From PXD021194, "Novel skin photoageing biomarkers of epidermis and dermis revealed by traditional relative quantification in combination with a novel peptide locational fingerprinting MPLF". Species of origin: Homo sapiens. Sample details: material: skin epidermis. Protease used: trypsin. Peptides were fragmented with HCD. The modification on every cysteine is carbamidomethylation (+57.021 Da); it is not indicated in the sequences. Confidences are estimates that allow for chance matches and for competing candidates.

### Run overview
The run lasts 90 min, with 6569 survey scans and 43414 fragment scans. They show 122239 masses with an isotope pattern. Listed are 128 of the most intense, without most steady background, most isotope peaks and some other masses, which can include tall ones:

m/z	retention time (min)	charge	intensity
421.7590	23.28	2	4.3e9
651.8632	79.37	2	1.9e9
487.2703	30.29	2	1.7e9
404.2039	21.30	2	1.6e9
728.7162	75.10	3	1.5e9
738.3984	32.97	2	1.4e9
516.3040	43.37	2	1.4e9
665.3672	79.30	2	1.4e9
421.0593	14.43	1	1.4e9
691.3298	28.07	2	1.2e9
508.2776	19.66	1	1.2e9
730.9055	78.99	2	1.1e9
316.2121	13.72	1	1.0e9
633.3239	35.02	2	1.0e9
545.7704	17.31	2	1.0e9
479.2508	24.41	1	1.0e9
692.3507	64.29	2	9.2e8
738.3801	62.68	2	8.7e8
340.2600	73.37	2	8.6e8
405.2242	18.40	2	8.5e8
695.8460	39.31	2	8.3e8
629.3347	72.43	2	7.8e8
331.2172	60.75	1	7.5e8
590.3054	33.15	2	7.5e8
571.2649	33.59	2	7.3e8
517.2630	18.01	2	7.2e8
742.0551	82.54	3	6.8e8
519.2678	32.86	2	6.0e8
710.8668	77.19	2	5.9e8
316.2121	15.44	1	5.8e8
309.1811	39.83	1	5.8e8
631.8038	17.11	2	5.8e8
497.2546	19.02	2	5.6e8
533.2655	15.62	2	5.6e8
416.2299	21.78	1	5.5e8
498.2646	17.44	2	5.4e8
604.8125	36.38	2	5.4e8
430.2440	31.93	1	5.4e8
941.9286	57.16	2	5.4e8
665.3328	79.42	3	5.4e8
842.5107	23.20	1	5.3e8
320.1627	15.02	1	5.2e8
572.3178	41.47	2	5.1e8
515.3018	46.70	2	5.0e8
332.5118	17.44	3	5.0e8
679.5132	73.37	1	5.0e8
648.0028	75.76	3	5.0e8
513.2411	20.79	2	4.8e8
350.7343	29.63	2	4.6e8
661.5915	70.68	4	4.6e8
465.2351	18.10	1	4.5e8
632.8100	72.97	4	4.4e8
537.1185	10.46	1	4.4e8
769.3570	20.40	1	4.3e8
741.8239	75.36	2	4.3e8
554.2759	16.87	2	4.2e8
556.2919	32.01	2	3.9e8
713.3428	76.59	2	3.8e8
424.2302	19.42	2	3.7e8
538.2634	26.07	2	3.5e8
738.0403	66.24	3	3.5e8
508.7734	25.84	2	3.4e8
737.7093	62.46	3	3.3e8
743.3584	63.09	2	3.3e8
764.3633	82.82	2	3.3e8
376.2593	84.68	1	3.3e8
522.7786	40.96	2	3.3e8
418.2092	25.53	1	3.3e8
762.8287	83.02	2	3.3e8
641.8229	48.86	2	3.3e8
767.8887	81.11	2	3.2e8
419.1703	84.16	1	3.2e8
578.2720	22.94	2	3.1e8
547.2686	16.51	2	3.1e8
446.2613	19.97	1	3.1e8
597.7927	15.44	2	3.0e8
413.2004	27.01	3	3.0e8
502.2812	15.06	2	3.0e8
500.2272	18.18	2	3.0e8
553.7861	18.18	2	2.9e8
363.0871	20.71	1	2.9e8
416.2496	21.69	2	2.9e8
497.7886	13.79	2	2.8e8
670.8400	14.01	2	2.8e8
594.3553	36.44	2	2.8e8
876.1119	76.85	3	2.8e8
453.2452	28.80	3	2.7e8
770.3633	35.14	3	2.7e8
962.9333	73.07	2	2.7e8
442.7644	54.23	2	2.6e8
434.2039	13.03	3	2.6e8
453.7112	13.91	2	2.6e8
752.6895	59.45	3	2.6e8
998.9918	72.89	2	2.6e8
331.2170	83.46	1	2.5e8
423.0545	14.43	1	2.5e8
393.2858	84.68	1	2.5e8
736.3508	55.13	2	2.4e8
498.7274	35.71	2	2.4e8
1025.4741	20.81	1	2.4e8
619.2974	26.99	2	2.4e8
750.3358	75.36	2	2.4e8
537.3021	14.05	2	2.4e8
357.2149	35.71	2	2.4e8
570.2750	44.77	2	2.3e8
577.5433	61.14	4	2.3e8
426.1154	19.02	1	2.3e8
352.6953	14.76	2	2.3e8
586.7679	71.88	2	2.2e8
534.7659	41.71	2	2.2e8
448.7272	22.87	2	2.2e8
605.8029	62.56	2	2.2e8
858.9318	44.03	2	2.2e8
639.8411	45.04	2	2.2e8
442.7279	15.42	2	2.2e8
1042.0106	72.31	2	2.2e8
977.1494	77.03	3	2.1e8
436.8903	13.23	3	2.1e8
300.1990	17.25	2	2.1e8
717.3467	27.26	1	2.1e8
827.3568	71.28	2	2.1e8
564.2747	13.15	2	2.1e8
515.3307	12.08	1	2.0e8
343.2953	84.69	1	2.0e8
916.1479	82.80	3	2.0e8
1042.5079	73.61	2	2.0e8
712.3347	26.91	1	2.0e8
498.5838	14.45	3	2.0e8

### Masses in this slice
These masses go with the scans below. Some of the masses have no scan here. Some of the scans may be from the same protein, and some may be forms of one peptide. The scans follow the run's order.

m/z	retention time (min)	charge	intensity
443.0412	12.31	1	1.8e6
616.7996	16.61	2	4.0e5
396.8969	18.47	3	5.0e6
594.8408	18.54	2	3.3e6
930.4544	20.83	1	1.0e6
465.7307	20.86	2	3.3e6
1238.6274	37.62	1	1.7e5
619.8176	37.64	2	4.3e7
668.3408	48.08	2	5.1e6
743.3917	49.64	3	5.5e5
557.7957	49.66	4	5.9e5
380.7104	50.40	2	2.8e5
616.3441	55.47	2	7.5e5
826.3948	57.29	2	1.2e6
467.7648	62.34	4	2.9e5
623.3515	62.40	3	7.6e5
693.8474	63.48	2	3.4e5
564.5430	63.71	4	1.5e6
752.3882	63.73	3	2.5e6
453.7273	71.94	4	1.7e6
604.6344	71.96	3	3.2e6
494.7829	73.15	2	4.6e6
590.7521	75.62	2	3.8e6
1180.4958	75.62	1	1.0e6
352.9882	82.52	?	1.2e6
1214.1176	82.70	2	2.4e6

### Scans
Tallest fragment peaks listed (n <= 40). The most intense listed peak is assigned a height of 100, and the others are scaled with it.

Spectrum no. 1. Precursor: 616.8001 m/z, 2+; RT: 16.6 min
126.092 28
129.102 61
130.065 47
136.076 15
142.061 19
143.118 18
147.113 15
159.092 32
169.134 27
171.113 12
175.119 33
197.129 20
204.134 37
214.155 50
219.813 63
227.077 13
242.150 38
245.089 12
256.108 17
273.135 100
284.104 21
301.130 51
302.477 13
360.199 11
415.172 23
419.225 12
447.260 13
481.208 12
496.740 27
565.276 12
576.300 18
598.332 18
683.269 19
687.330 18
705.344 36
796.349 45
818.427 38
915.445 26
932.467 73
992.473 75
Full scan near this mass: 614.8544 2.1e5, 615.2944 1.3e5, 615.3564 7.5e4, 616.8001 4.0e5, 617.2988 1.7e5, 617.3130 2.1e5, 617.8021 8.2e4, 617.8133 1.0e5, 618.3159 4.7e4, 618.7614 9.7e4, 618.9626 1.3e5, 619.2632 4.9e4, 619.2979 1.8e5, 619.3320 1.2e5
Sequence: NWNIEEKDGK
Match probability: 99%
Protein: Desmocollin-1 (DSC1, Q08554)
Annotation:
126.092 28 unassigned
129.102 61 y1-H2O
130.065 47 unassigned
136.076 15 unassigned
142.061 19 unassigned
143.118 18 unassigned
147.113 15 y1
159.092 32 imm. W
169.134 27 unassigned
171.113 12 unassigned
175.119 33 unassigned
197.129 20 unassigned
204.134 37 y2
214.155 50 unassigned
219.813 63 unassigned
227.077 13 unassigned
242.150 38 unassigned
245.089 12 unassigned
256.108 17 unassigned
273.135 100 a2
284.104 21 b2-NH3
301.130 51 b2
302.477 13 unassigned
360.199 11 unassigned
415.172 23 b3
419.225 12 unassigned
447.260 13 y4
481.208 12 unassigned
496.740 27 unassigned
565.276 12 unassigned
576.300 18 y5
598.332 18 unassigned
683.269 19 unassigned
687.330 18 y6-H2O
705.344 36 y6
796.349 45 unassigned
818.427 38 y7
915.445 26 y8-NH3
932.467 73 y8
992.473 75 unassigned

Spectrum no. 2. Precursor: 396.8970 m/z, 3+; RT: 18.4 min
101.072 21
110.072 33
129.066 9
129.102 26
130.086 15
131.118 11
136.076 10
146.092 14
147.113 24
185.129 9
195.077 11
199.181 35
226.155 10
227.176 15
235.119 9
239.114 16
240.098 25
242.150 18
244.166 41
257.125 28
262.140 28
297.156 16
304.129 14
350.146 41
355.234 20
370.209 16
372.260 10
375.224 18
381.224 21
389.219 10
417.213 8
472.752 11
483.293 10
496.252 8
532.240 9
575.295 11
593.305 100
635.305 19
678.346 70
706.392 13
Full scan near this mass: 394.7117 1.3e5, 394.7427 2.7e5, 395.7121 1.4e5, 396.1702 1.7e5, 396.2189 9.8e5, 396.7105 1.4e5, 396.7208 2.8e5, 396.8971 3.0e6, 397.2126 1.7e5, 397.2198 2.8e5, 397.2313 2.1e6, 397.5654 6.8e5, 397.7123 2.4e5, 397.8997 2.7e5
Sequence: ILQQIPDHPK
Match probability: 99%
Protein: Desmocollin-1 (DSC1, Q08554)
Annotation:
101.072 21 imm. Q
110.072 33 imm. H
129.066 9 unassigned
129.102 26 y1-H2O
130.086 15 y1-NH3
131.118 11 unassigned
136.076 10 unassigned
146.092 14 unassigned
147.113 24 y1
185.129 9 unassigned
195.077 11 unassigned
199.181 35 a2
226.155 10 y2-H2O
227.176 15 b2
235.119 9 int(HP)
239.114 16 unassigned
240.098 25 unassigned
242.150 18 int(LQ)
244.166 41 y2
257.125 28 int(QQ)
262.140 28 unassigned
297.156 16 y5^2
304.129 14 unassigned
350.146 41 int(PDH)
355.234 20 b3
370.209 16 int(LQQ)
372.260 10 unassigned
375.224 18 unassigned
381.224 21 y3
389.219 10 unassigned
417.213 8 unassigned
472.752 11 y8-H2O^2
483.293 10 b4
496.252 8 y4
532.240 9 unassigned
575.295 11 y5-H2O
593.305 100 y5
635.305 19 unassigned
678.346 70 unassigned
706.392 13 y6

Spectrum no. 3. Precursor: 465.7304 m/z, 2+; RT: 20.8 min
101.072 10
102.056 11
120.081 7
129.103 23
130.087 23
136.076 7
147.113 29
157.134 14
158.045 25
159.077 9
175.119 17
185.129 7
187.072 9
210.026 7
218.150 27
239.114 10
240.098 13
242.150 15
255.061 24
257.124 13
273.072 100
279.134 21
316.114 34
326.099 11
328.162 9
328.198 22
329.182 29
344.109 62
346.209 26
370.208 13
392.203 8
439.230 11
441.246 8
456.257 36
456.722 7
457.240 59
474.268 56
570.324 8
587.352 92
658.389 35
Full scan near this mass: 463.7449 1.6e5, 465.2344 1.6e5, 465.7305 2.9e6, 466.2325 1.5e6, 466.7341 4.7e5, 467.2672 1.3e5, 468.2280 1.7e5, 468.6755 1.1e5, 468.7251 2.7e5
Sequence: [Formyl]-EGEIQAGAK
Match probability: 90%
Protein: Cytoplasmic dynein 1 intermediate chain 2 (DYNC1I2, Q13409)
Annotation:
101.072 10 imm. Q
102.056 11 imm. E
120.081 7 unassigned
129.103 23 y1-H2O
130.087 23 y1-NH3
136.076 7 unassigned
147.113 29 y1
157.134 14 unassigned
158.045 25 b1
159.077 9 unassigned
175.119 17 unassigned
185.129 7 unassigned
187.072 9 a2
210.026 7 unassigned
218.150 27 y2
239.114 10 unassigned
240.098 13 unassigned
242.150 15 int(IQ)
255.061 24 unassigned
257.124 13 int(QAG)
273.072 100 unassigned
279.134 21 unassigned
316.114 34 a3
326.099 11 b3-H2O
328.162 9 int(QAGA)
328.198 22 y4-H2O
329.182 29 y4-NH3
344.109 62 b3
346.209 26 y4
370.208 13 int(IQAG)
392.203 8 unassigned
439.230 11 unassigned
441.246 8 unassigned
456.257 36 unassigned
456.722 7 p-H2O^2
457.240 59 y5-NH3
474.268 56 y5
570.324 8 y6-NH3
587.352 92 y6
658.389 35 unassigned

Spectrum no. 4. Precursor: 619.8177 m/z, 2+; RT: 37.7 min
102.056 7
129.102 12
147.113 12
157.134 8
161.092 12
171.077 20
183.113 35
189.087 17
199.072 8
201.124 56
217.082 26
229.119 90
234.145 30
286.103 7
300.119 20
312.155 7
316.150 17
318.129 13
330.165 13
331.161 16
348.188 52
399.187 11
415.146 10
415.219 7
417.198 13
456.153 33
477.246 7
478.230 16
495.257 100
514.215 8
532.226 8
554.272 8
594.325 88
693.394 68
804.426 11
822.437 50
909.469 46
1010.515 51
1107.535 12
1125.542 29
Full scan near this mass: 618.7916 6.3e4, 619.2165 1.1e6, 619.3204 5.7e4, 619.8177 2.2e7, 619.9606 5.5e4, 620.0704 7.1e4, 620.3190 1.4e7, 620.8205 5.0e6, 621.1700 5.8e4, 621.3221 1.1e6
Sequence: LDTSEVVFNSK
Match probability: 99%
Protein: Galectin-7 (LGALS7, P47929)
Annotation:
102.056 7 imm. E
129.102 12 y1-H2O
147.113 12 y1
157.134 8 unassigned
161.092 12 int(TS-CO)
171.077 20 int(TS-H2O)
183.113 35 unassigned
189.087 17 int(TS)
199.072 8 int(DT-H2O)
201.124 56 a2
217.082 26 int(DT)
229.119 90 b2
234.145 30 y2
286.103 7 unassigned
300.119 20 int(TSE-H2O)
312.155 7 b3-H2O
316.150 17 int(SEV)
318.129 13 int(TSE)
330.165 13 b3
331.161 16 y3-NH3
348.188 52 y3
399.187 11 b4-H2O
415.146 10 unassigned
415.219 7 int(SEVV)
417.198 13 b4
456.153 33 unassigned
477.246 7 y4-H2O
478.230 16 y4-NH3
495.257 100 y4
514.215 8 unassigned
532.226 8 unassigned
554.272 8 y10-H2O^2
594.325 88 y5
693.394 68 y6
804.426 11 y7-H2O
822.437 50 y7
909.469 46 y8
1010.515 51 y9
1107.535 12 y10-H2O
1125.542 29 y10

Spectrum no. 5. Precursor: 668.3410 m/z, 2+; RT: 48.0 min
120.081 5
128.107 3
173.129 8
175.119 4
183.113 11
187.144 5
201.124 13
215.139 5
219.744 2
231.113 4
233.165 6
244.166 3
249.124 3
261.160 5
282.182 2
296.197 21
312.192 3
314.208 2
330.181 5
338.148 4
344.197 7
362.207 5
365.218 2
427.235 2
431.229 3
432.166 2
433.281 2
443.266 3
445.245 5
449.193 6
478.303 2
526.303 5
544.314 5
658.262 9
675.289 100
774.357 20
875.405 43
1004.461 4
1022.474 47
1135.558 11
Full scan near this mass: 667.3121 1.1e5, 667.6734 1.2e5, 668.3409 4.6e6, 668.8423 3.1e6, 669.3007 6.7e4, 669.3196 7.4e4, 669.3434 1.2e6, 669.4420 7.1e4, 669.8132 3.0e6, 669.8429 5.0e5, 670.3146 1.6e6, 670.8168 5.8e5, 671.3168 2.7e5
Sequence: VTIFTVPENCR
Match probability: 99%
Protein: Desmocollin-1 (DSC1, Q08554)
Annotation:
120.081 5 imm. F
128.107 3 unassigned
173.129 8 a2
175.119 4 y1
183.113 11 b2-H2O
187.144 5 int(TI-CO)
201.124 13 b2
215.139 5 int(TI)
219.744 2 unassigned
231.113 4 int(FT-H2O)
233.165 6 int(IF-CO)
244.166 3 unassigned
249.124 3 int(FT)
261.160 5 int(IF)
282.182 2 unassigned
296.197 21 b3-H2O
312.192 3 unassigned
314.208 2 b3
330.181 5 unassigned
338.148 4 y5^2
344.197 7 int(TIF-H2O)
362.207 5 int(TIF)
365.218 2 unassigned
427.235 2 unassigned
431.229 3 unassigned
432.166 2 y3-NH3
433.281 2 unassigned
443.266 3 b4-H2O
445.245 5 int(FTVP)
449.193 6 y3
478.303 2 unassigned
526.303 5 unassigned
544.314 5 b5-H2O
658.262 9 y5-NH3
675.289 100 y5
774.357 20 y6
875.405 43 y7
1004.461 4 y8-H2O
1022.474 47 y8
1135.558 11 y9

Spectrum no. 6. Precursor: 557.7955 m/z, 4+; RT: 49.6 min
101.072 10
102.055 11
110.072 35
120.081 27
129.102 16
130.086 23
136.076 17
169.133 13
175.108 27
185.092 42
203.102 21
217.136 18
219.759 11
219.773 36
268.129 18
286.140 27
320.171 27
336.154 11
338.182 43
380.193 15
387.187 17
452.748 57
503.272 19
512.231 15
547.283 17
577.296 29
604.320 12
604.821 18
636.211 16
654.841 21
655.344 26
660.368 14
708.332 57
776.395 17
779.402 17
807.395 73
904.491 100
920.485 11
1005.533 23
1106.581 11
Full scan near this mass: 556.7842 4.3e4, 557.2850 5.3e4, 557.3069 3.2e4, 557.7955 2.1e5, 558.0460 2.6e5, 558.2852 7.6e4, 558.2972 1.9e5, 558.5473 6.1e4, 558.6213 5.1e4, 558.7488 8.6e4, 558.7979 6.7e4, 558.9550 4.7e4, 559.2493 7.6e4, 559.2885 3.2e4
Sequence: SIHPDTGVITTTTPFLDREK
Match probability: 99%
Protein: Desmocollin-1 (DSC1, Q08554)
Annotation:
101.072 10 unassigned
102.055 11 imm. E
110.072 35 imm. H
120.081 27 imm. F
129.102 16 y1-H2O
130.086 23 y1-NH3
136.076 17 unassigned
169.133 13 unassigned
175.108 27 int(TT-CO)
185.092 42 int(TT-H2O)
203.102 21 int(TT)
217.136 18 unassigned
219.759 11 unassigned
219.773 36 unassigned
268.129 18 unassigned
286.140 27 unassigned
320.171 27 b3-H2O
336.154 11 unassigned
338.182 43 b3
380.193 15 unassigned
387.187 17 unassigned
452.748 57 y7^2
503.272 19 y8^2
512.231 15 unassigned
547.283 17 y4
577.296 29 unassigned
604.320 12 y10^2
604.821 18 y10^2 13C
636.211 16 unassigned
654.841 21 y11^2
655.344 26 y11^2 13C
660.368 14 y5
708.332 57 b7
776.395 17 unassigned
779.402 17 a8
807.395 73 b8
904.491 100 y7
920.485 11 b9
1005.533 23 y8
1106.581 11 y9

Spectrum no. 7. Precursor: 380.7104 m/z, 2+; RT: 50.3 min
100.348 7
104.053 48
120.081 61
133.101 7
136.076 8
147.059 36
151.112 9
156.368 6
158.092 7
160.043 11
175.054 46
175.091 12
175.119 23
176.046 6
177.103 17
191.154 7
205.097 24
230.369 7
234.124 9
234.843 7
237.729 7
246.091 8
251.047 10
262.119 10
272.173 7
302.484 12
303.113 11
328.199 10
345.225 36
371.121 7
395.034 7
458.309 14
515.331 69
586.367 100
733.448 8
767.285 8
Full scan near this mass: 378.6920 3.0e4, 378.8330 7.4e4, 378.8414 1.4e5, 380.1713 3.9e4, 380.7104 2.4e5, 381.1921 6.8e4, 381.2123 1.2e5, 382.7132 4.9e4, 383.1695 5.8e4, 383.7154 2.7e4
Sequence: [Carbamyl]-MAGALVR
Match probability: 80%
Other possibilities: [Carbamyl]-MAGLAVR (5%)
The order of two neighbouring residues is in doubt.
Protein: Mitochondrial pyruvate carrier 1 (MPC1, Q9Y5U8), if the peptide is right
Annotation (top candidate):
100.348 7 unassigned
104.053 48 imm. M
120.081 61 unassigned
133.101 7 unassigned
136.076 8 unassigned
147.059 36 a1
151.112 9 unassigned
156.368 6 unassigned
158.092 7 y1-NH3
160.043 11 unassigned
175.054 46 b1
175.091 12 unassigned
175.119 23 y1
176.046 6 unassigned
177.103 17 unassigned
191.154 7 unassigned
205.097 24 unassigned
230.369 7 unassigned
234.124 9 unassigned
234.843 7 unassigned
237.729 7 unassigned
246.091 8 b2
251.047 10 unassigned
262.119 10 unassigned
272.173 7 unassigned
302.484 12 unassigned
303.113 11 b3
328.199 10 unassigned
345.225 36 unassigned
371.121 7 unassigned
395.034 7 unassigned
458.309 14 y4
515.331 69 y5
586.367 100 y6
733.448 8 unassigned
767.285 8 unassigned

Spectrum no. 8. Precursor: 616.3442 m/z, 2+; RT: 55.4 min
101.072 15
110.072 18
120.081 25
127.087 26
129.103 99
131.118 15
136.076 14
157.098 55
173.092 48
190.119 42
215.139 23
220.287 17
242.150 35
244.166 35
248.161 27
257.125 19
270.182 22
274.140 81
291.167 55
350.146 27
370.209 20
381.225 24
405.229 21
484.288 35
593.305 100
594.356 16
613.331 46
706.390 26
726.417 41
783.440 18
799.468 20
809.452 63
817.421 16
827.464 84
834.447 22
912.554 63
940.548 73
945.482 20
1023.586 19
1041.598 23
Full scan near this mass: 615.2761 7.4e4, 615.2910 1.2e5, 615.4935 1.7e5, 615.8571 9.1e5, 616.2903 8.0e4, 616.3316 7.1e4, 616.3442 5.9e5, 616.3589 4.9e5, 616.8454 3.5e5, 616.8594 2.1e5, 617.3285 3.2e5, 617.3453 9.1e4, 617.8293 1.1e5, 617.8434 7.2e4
Compared with scan 2, this peptide measures about 43.00 Da heavier. The peaks in common include that scan's y2, y3, y5 and y6. Moved by the same mass: that scan's b2 to 270.18.
Sequence: [Carbamyl]-ILQQIPDHPK
Match probability: 80%
Protein: Desmocollin-1 (DSC1, Q08554), if the peptide is right
Annotation:
101.072 15 imm. Q
110.072 18 imm. H
120.081 25 unassigned
127.087 26 unassigned
129.103 99 a1
131.118 15 unassigned
136.076 14 unassigned
157.098 55 b1
173.092 48 unassigned
190.119 42 unassigned
215.139 23 unassigned
220.287 17 unassigned
242.150 35 unassigned
244.166 35 y2
248.161 27 unassigned
257.125 19 unassigned
270.182 22 b2
274.140 81 unassigned
291.167 55 unassigned
350.146 27 int(PDH)
370.209 20 int(LQQ)
381.225 24 y3
405.229 21 unassigned
484.288 35 unassigned
593.305 100 y5
594.356 16 unassigned
613.331 46 unassigned
706.390 26 y6
726.417 41 unassigned
783.440 18 unassigned
799.468 20 unassigned
809.452 63 unassigned
817.421 16 y7-NH3
827.464 84 unassigned
834.447 22 y7
912.554 63 unassigned
940.548 73 unassigned
945.482 20 y8-NH3
1023.586 19 unassigned
1041.598 23 unassigned

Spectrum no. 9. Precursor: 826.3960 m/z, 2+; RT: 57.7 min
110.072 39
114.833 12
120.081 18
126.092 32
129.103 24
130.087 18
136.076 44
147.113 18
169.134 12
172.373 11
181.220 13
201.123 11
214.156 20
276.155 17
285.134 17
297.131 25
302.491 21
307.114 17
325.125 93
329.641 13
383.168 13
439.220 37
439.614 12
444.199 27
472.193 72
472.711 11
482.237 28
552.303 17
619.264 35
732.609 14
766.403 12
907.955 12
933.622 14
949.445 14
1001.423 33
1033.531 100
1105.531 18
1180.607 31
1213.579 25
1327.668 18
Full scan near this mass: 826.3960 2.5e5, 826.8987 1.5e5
Sequence: [Carbamyl]-GSHFFPGNNVIYEK
Match probability: 65%
Protein: Protein POF1B (POF1B, Q8WVV4), if the peptide is right
Annotation:
110.072 39 imm. H
114.833 12 unassigned
120.081 18 imm. F
126.092 32 unassigned
129.103 24 y1-H2O
130.087 18 y1-NH3
136.076 44 imm. Y
147.113 18 y1
169.134 12 unassigned
172.373 11 unassigned
181.220 13 unassigned
201.123 11 unassigned
214.156 20 unassigned
276.155 17 y2
285.134 17 int(HF)
297.131 25 a3
302.491 21 unassigned
307.114 17 b3-H2O
325.125 93 b3
329.641 13 unassigned
383.168 13 int(PGNN)
439.220 37 y3
439.614 12 unassigned
444.199 27 b8^2
472.193 72 b4
472.711 11 unassigned
482.237 28 int(PGNNV)
552.303 17 y4
619.264 35 b5
732.609 14 unassigned
766.403 12 unassigned
907.955 12 unassigned
933.622 14 unassigned
949.445 14 unassigned
1001.423 33 b9
1033.531 100 y9
1105.531 18 unassigned
1180.607 31 y10
1213.579 25 b11
1327.668 18 y11

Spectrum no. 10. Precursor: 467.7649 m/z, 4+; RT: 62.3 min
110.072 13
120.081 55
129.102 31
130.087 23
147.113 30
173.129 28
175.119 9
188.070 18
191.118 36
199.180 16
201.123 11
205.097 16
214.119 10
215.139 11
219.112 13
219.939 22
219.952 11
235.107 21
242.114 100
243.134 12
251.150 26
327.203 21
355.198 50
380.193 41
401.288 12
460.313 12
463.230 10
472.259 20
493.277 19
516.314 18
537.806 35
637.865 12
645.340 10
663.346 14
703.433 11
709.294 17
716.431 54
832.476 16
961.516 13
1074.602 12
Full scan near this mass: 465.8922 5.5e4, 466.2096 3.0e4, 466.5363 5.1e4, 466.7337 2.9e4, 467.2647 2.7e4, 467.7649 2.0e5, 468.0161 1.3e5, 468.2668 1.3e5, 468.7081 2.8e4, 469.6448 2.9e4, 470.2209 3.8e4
Sequence: LHELTSLLEEKDSLIK
Match probability: 99%
Protein: Protein POF1B (POF1B, Q8WVV4)
Annotation:
110.072 13 imm. H
120.081 55 unassigned
129.102 31 y1-H2O
130.087 23 y1-NH3
147.113 30 y1
173.129 28 unassigned
175.119 9 unassigned
188.070 18 unassigned
191.118 36 unassigned
199.180 16 unassigned
201.123 11 unassigned
205.097 16 unassigned
214.119 10 unassigned
215.139 11 unassigned
219.112 13 unassigned
219.939 22 unassigned
219.952 11 unassigned
235.107 21 unassigned
242.114 100 unassigned
243.134 12 unassigned
251.150 26 b2
327.203 21 unassigned
355.198 50 unassigned
380.193 41 b3
401.288 12 unassigned
460.313 12 y4
463.230 10 unassigned
472.259 20 y8-H2O^2
493.277 19 b4
516.314 18 unassigned
537.806 35 y9^2
637.865 12 y11^2
645.340 10 unassigned
663.346 14 b6-H2O
703.433 11 y6
709.294 17 unassigned
716.431 54 unassigned
832.476 16 y7
961.516 13 y8
1074.602 12 y9

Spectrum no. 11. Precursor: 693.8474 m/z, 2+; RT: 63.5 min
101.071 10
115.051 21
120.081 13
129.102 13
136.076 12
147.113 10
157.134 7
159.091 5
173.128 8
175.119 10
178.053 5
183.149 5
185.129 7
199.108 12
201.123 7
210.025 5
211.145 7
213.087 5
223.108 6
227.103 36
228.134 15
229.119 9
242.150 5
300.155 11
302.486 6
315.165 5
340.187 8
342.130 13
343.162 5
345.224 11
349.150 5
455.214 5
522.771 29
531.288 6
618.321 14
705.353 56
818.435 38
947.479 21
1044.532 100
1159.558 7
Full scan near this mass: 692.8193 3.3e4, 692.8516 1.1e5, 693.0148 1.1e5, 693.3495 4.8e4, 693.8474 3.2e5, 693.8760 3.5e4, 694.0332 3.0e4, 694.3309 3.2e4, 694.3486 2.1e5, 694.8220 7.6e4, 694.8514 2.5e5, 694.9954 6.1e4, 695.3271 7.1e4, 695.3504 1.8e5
Sequence: [Carbamyl]-ALDPEISSGEGLR
Match probability: 85%
Protein: Desmocollin-1 (DSC1, Q08554)
Annotation:
101.071 10 unassigned
115.051 21 b1
120.081 13 unassigned
129.102 13 unassigned
136.076 12 unassigned
147.113 10 unassigned
157.134 7 unassigned
159.091 5 unassigned
173.128 8 int(IS-CO)
175.119 10 y1
178.053 5 unassigned
183.149 5 unassigned
185.129 7 unassigned
199.108 12 int(PE-CO)
201.123 7 int(IS)
210.025 5 unassigned
211.145 7 unassigned
213.087 5 int(DP)
223.108 6 unassigned
227.103 36 int(PE)
228.134 15 b2
229.119 9 int(LD)
242.150 5 unassigned
300.155 11 int(EGL)
302.486 6 unassigned
315.165 5 a3
340.187 8 int(PEI)
342.130 13 int(DPE)
343.162 5 b3
345.224 11 y3
349.150 5 unassigned
455.214 5 int(LDPE)
522.771 29 y10^2
531.288 6 y5
618.321 14 y6
705.353 56 y7
818.435 38 y8
947.479 21 y9
1044.532 100 y10
1159.558 7 y11

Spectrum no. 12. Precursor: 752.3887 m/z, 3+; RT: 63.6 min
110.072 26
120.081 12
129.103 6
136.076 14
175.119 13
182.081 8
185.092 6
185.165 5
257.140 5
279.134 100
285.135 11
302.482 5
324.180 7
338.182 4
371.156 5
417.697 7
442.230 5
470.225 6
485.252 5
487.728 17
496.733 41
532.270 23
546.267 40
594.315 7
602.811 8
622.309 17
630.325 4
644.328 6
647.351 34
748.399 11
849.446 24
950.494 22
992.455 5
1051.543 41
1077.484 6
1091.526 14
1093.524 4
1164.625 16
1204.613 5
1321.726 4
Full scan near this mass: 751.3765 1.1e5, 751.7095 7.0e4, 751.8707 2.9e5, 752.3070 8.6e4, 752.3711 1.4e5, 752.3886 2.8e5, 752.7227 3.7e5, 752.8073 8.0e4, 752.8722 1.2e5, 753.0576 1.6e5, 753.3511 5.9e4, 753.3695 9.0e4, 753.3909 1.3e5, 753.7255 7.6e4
Sequence: HFSIHPDTGVITTTTPFLDR
Match probability: 99%
Protein: Desmocollin-1 (DSC1, Q08554)
Annotation:
110.072 26 imm. H
120.081 12 imm. F
129.103 6 unassigned
136.076 14 unassigned
175.119 13 y1
182.081 8 unassigned
185.092 6 unassigned
185.165 5 unassigned
257.140 5 a2
279.134 100 unassigned
285.135 11 b2
302.482 5 unassigned
324.180 7 y5^2
338.182 4 int(SIH)
371.156 5 int(PDTG)
417.697 7 b7^2
442.230 5 unassigned
470.225 6 int(PDTGV)
485.252 5 b4
487.728 17 b9-H2O^2
496.733 41 b9^2
532.270 23 unassigned
546.267 40 b10^2
594.315 7 a5
602.811 8 b11^2
622.309 17 b5
630.325 4 y5-NH3
644.328 6 b12-H2O^2
647.351 34 y5
748.399 11 y6
849.446 24 y7
950.494 22 y8
992.455 5 b9
1051.543 41 y9
1077.484 6 unassigned
1091.526 14 b10
1093.524 4 unassigned
1164.625 16 y10
1204.613 5 b11
1321.726 4 unassigned

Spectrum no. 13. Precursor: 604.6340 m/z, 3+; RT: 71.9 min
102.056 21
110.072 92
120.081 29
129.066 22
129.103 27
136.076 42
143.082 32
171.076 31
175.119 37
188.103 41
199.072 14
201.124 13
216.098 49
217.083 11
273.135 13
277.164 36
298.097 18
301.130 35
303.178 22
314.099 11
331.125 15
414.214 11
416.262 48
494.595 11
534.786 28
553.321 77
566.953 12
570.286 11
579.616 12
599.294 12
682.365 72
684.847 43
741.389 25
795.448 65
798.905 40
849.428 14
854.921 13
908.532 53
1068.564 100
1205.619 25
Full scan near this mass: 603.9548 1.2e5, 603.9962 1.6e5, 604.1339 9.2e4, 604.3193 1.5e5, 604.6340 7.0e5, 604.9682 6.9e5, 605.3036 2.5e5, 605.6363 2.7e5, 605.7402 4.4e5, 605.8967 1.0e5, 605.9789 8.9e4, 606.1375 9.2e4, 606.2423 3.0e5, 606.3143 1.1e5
Sequence: NTDLYHCLLEHLQR
Match probability: 99%
Protein: Protein POF1B (POF1B, Q8WVV4)
Annotation:
102.056 21 imm. E
110.072 92 imm. H
120.081 29 unassigned
129.066 22 unassigned
129.103 27 unassigned
136.076 42 imm. Y
143.082 32 unassigned
171.076 31 unassigned
175.119 37 y1
188.103 41 a2
199.072 14 b2-NH3
201.124 13 unassigned
216.098 49 b2
217.083 11 int(TD)
273.135 13 int(YH-CO)
277.164 36 y4^2
298.097 18 int(HC)
301.130 35 int(YH)
303.178 22 y2
314.099 11 b3-NH3
331.125 15 b3
414.214 11 int(LYH)
416.262 48 y3
494.595 11 y11^3
534.786 28 y8^2
553.321 77 y4
566.953 12 unassigned
570.286 11 unassigned
579.616 12 unassigned
599.294 12 unassigned
682.365 72 y5
684.847 43 y10^2
741.389 25 y11^2
795.448 65 y6
798.905 40 y12^2
849.428 14 y13^2
854.921 13 unassigned
908.532 53 y7
1068.564 100 y8
1205.619 25 y9

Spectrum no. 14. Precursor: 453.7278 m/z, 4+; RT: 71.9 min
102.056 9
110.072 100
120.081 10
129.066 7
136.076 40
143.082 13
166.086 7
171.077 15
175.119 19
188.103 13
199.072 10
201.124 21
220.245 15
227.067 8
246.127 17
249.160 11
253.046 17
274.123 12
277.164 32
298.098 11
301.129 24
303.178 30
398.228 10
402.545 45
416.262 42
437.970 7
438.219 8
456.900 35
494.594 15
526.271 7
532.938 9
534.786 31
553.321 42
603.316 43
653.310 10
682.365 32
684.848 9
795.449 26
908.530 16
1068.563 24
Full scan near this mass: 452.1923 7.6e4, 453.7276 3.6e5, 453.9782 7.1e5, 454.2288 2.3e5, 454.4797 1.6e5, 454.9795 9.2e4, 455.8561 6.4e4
The same neutral mass as scan 13, at another charge and at about the same time. Recurring here: scan 13's y4^2, y5, y6, y7, y8, y8^2, y10^2 and y11^3.
Sequence: NTDLYHCLLEHLQR
Match probability: 99%
Protein: Protein POF1B (POF1B, Q8WVV4)
Annotation:
102.056 9 imm. E
110.072 100 imm. H
120.081 10 unassigned
129.066 7 unassigned
136.076 40 imm. Y
143.082 13 unassigned
166.086 7 unassigned
171.077 15 unassigned
175.119 19 y1
188.103 13 a2
199.072 10 b2-NH3
201.124 21 unassigned
220.245 15 unassigned
227.067 8 unassigned
246.127 17 int(CL-CO)
249.160 11 unassigned
253.046 17 unassigned
274.123 12 int(CL)
277.164 32 y4^2
298.098 11 int(HC)
301.129 24 int(YH)
303.178 30 y2
398.228 10 y6^2
402.545 45 y9^3
416.262 42 y3
437.970 7 unassigned
438.219 8 unassigned
456.900 35 y10^3
494.594 15 y11^3
526.271 7 y8-NH3^2
532.938 9 y12^3
534.786 31 y8^2
553.321 42 y4
603.316 43 y9^2
653.310 10 unassigned
682.365 32 y5
684.848 9 y10^2
795.449 26 y6
908.530 16 y7
1068.563 24 y8

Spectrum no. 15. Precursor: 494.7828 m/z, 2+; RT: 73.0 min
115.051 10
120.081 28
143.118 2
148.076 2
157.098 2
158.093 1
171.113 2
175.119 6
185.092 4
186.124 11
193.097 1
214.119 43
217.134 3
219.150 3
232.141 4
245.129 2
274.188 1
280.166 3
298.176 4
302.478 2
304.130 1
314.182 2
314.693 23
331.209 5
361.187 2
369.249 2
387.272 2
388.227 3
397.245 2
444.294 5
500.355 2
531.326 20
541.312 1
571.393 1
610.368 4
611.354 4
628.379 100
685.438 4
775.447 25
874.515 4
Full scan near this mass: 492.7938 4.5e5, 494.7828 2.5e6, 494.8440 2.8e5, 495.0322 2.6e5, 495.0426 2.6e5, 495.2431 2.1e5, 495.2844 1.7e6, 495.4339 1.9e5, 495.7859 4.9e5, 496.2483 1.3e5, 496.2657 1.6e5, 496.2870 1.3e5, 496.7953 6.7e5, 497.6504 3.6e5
Sequence: NVFPRSLK[Formyl]
Match probability: 75%
Other possibilities: NVFPRS[Formyl]LK (15%)
The doubt is over which residue is modified.
Protein: HEAT repeat-containing protein 5B (HEATR5B, Q9P2D3)
Annotation (top candidate):
115.051 10 unassigned
120.081 28 imm. F
143.118 2 unassigned
148.076 2 unassigned
157.098 2 y1-H2O
158.093 1 unassigned
171.113 2 unassigned
175.119 6 unassigned
185.092 4 unassigned
186.124 11 a2
193.097 1 unassigned
214.119 43 b2
217.134 3 int(FP-CO)
219.150 3 unassigned
232.141 4 unassigned
245.129 2 int(FP)
274.188 1 unassigned
280.166 3 unassigned
298.176 4 unassigned
302.478 2 unassigned
304.130 1 unassigned
314.182 2 unassigned
314.693 23 y5^2
331.209 5 unassigned
361.187 2 b3
369.249 2 unassigned
387.272 2 unassigned
388.227 3 y6^2
397.245 2 unassigned
444.294 5 unassigned
500.355 2 unassigned
531.326 20 y4
541.312 1 unassigned
571.393 1 unassigned
610.368 4 y5-H2O
611.354 4 y5-NH3
628.379 100 y5
685.438 4 unassigned
775.447 25 y6
874.515 4 y7

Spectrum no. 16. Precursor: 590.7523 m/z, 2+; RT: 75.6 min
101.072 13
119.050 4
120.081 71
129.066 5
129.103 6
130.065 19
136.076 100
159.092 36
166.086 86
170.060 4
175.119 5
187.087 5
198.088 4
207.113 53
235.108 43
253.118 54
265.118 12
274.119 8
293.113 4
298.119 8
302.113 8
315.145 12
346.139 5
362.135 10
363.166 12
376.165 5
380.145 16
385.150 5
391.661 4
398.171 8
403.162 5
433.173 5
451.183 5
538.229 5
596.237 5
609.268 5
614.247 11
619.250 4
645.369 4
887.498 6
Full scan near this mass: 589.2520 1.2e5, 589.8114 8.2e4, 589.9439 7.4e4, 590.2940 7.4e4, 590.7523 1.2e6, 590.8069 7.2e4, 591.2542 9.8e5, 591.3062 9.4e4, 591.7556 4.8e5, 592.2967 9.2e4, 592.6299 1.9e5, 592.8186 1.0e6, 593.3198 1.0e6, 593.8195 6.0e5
Sequence: YAYTDWQSF
Match probability: 99%
Protein: Desmocollin-1 (DSC1, Q08554)
Annotation:
101.072 13 imm. Q
119.050 4 unassigned
120.081 71 imm. F
129.066 5 unassigned
129.103 6 unassigned
130.065 19 unassigned
136.076 100 imm. Y
159.092 36 imm. W
166.086 86 y1
170.060 4 unassigned
175.119 5 unassigned
187.087 5 unassigned
198.088 4 unassigned
207.113 53 a2
235.108 43 b2
253.118 54 y2
265.118 12 int(YT)
274.119 8 int(DW-CO)
293.113 4 unassigned
298.119 8 unassigned
302.113 8 int(DW)
315.145 12 int(WQ)
346.139 5 unassigned
362.135 10 int(YTD-H2O)
363.166 12 y3-H2O
376.165 5 unassigned
380.145 16 int(YTD)
385.150 5 int(TDW-H2O)
391.661 4 unassigned
398.171 8 b3
403.162 5 int(TDW)
433.173 5 unassigned
451.183 5 int(AYTD)
538.229 5 unassigned
596.237 5 b5-H2O
609.268 5 unassigned
614.247 11 b5
619.250 4 unassigned
645.369 4 unassigned
887.498 6 unassigned

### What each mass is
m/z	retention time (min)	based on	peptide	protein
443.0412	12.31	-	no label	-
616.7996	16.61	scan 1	NWNIEEKDGK	DSC1
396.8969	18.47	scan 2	ILQQIPDHPK	DSC1
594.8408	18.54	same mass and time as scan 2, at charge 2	ILQQIPDHPK	DSC1
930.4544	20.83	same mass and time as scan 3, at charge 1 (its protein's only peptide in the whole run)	[Formyl]-EGEIQAGAK	DYNC1I2 (rests on one peptide)
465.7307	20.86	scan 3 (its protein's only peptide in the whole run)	[Formyl]-EGEIQAGAK	DYNC1I2 (rests on one peptide)
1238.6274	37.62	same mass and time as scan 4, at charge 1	LDTSEVVFNSK	LGALS7
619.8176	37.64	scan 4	LDTSEVVFNSK	LGALS7
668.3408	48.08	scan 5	VTIFTVPENCR	DSC1
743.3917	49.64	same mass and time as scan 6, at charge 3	SIHPDTGVITTTTPFLDREK	DSC1
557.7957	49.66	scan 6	SIHPDTGVITTTTPFLDREK	DSC1
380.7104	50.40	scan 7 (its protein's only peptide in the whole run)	[Carbamyl]-MAGALVR (uncertain)	MPC1, if the peptide is right (rests on one peptide)
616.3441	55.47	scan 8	[Carbamyl]-ILQQIPDHPK (uncertain)	DSC1, if the peptide is right
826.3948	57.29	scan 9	[Carbamyl]-GSHFFPGNNVIYEK (uncertain)	POF1B, if the peptide is right
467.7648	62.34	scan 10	LHELTSLLEEKDSLIK	POF1B
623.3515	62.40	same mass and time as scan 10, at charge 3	LHELTSLLEEKDSLIK	POF1B
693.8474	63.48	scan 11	[Carbamyl]-ALDPEISSGEGLR	DSC1
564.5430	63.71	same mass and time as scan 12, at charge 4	HFSIHPDTGVITTTTPFLDR	DSC1
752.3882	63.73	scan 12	HFSIHPDTGVITTTTPFLDR	DSC1
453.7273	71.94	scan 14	NTDLYHCLLEHLQR	POF1B
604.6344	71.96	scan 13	NTDLYHCLLEHLQR	POF1B
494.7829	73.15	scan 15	NVFPRSLK[Formyl] (site uncertain)	HEATR5B
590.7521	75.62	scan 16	YAYTDWQSF	DSC1
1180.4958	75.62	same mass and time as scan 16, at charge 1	YAYTDWQSF	DSC1
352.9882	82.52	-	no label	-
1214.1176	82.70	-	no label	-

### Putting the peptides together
- Scans 1, 2, 5, 6, 11, 12 and 16: 7 peptides of Desmocollin-1 (DSC1, Q08554). These scans cover residues 246-256, 283-314, 495-507, 618-627 and 814-822 of its 894 residues. Scan 8 may belong here too.
- Scans 10, 13 and 14: 2 peptides of Protein POF1B (POF1B, Q8WVV4). These scans cover residues 268-281 and 503-518 of its 589 residues. Scan 9 may belong here too.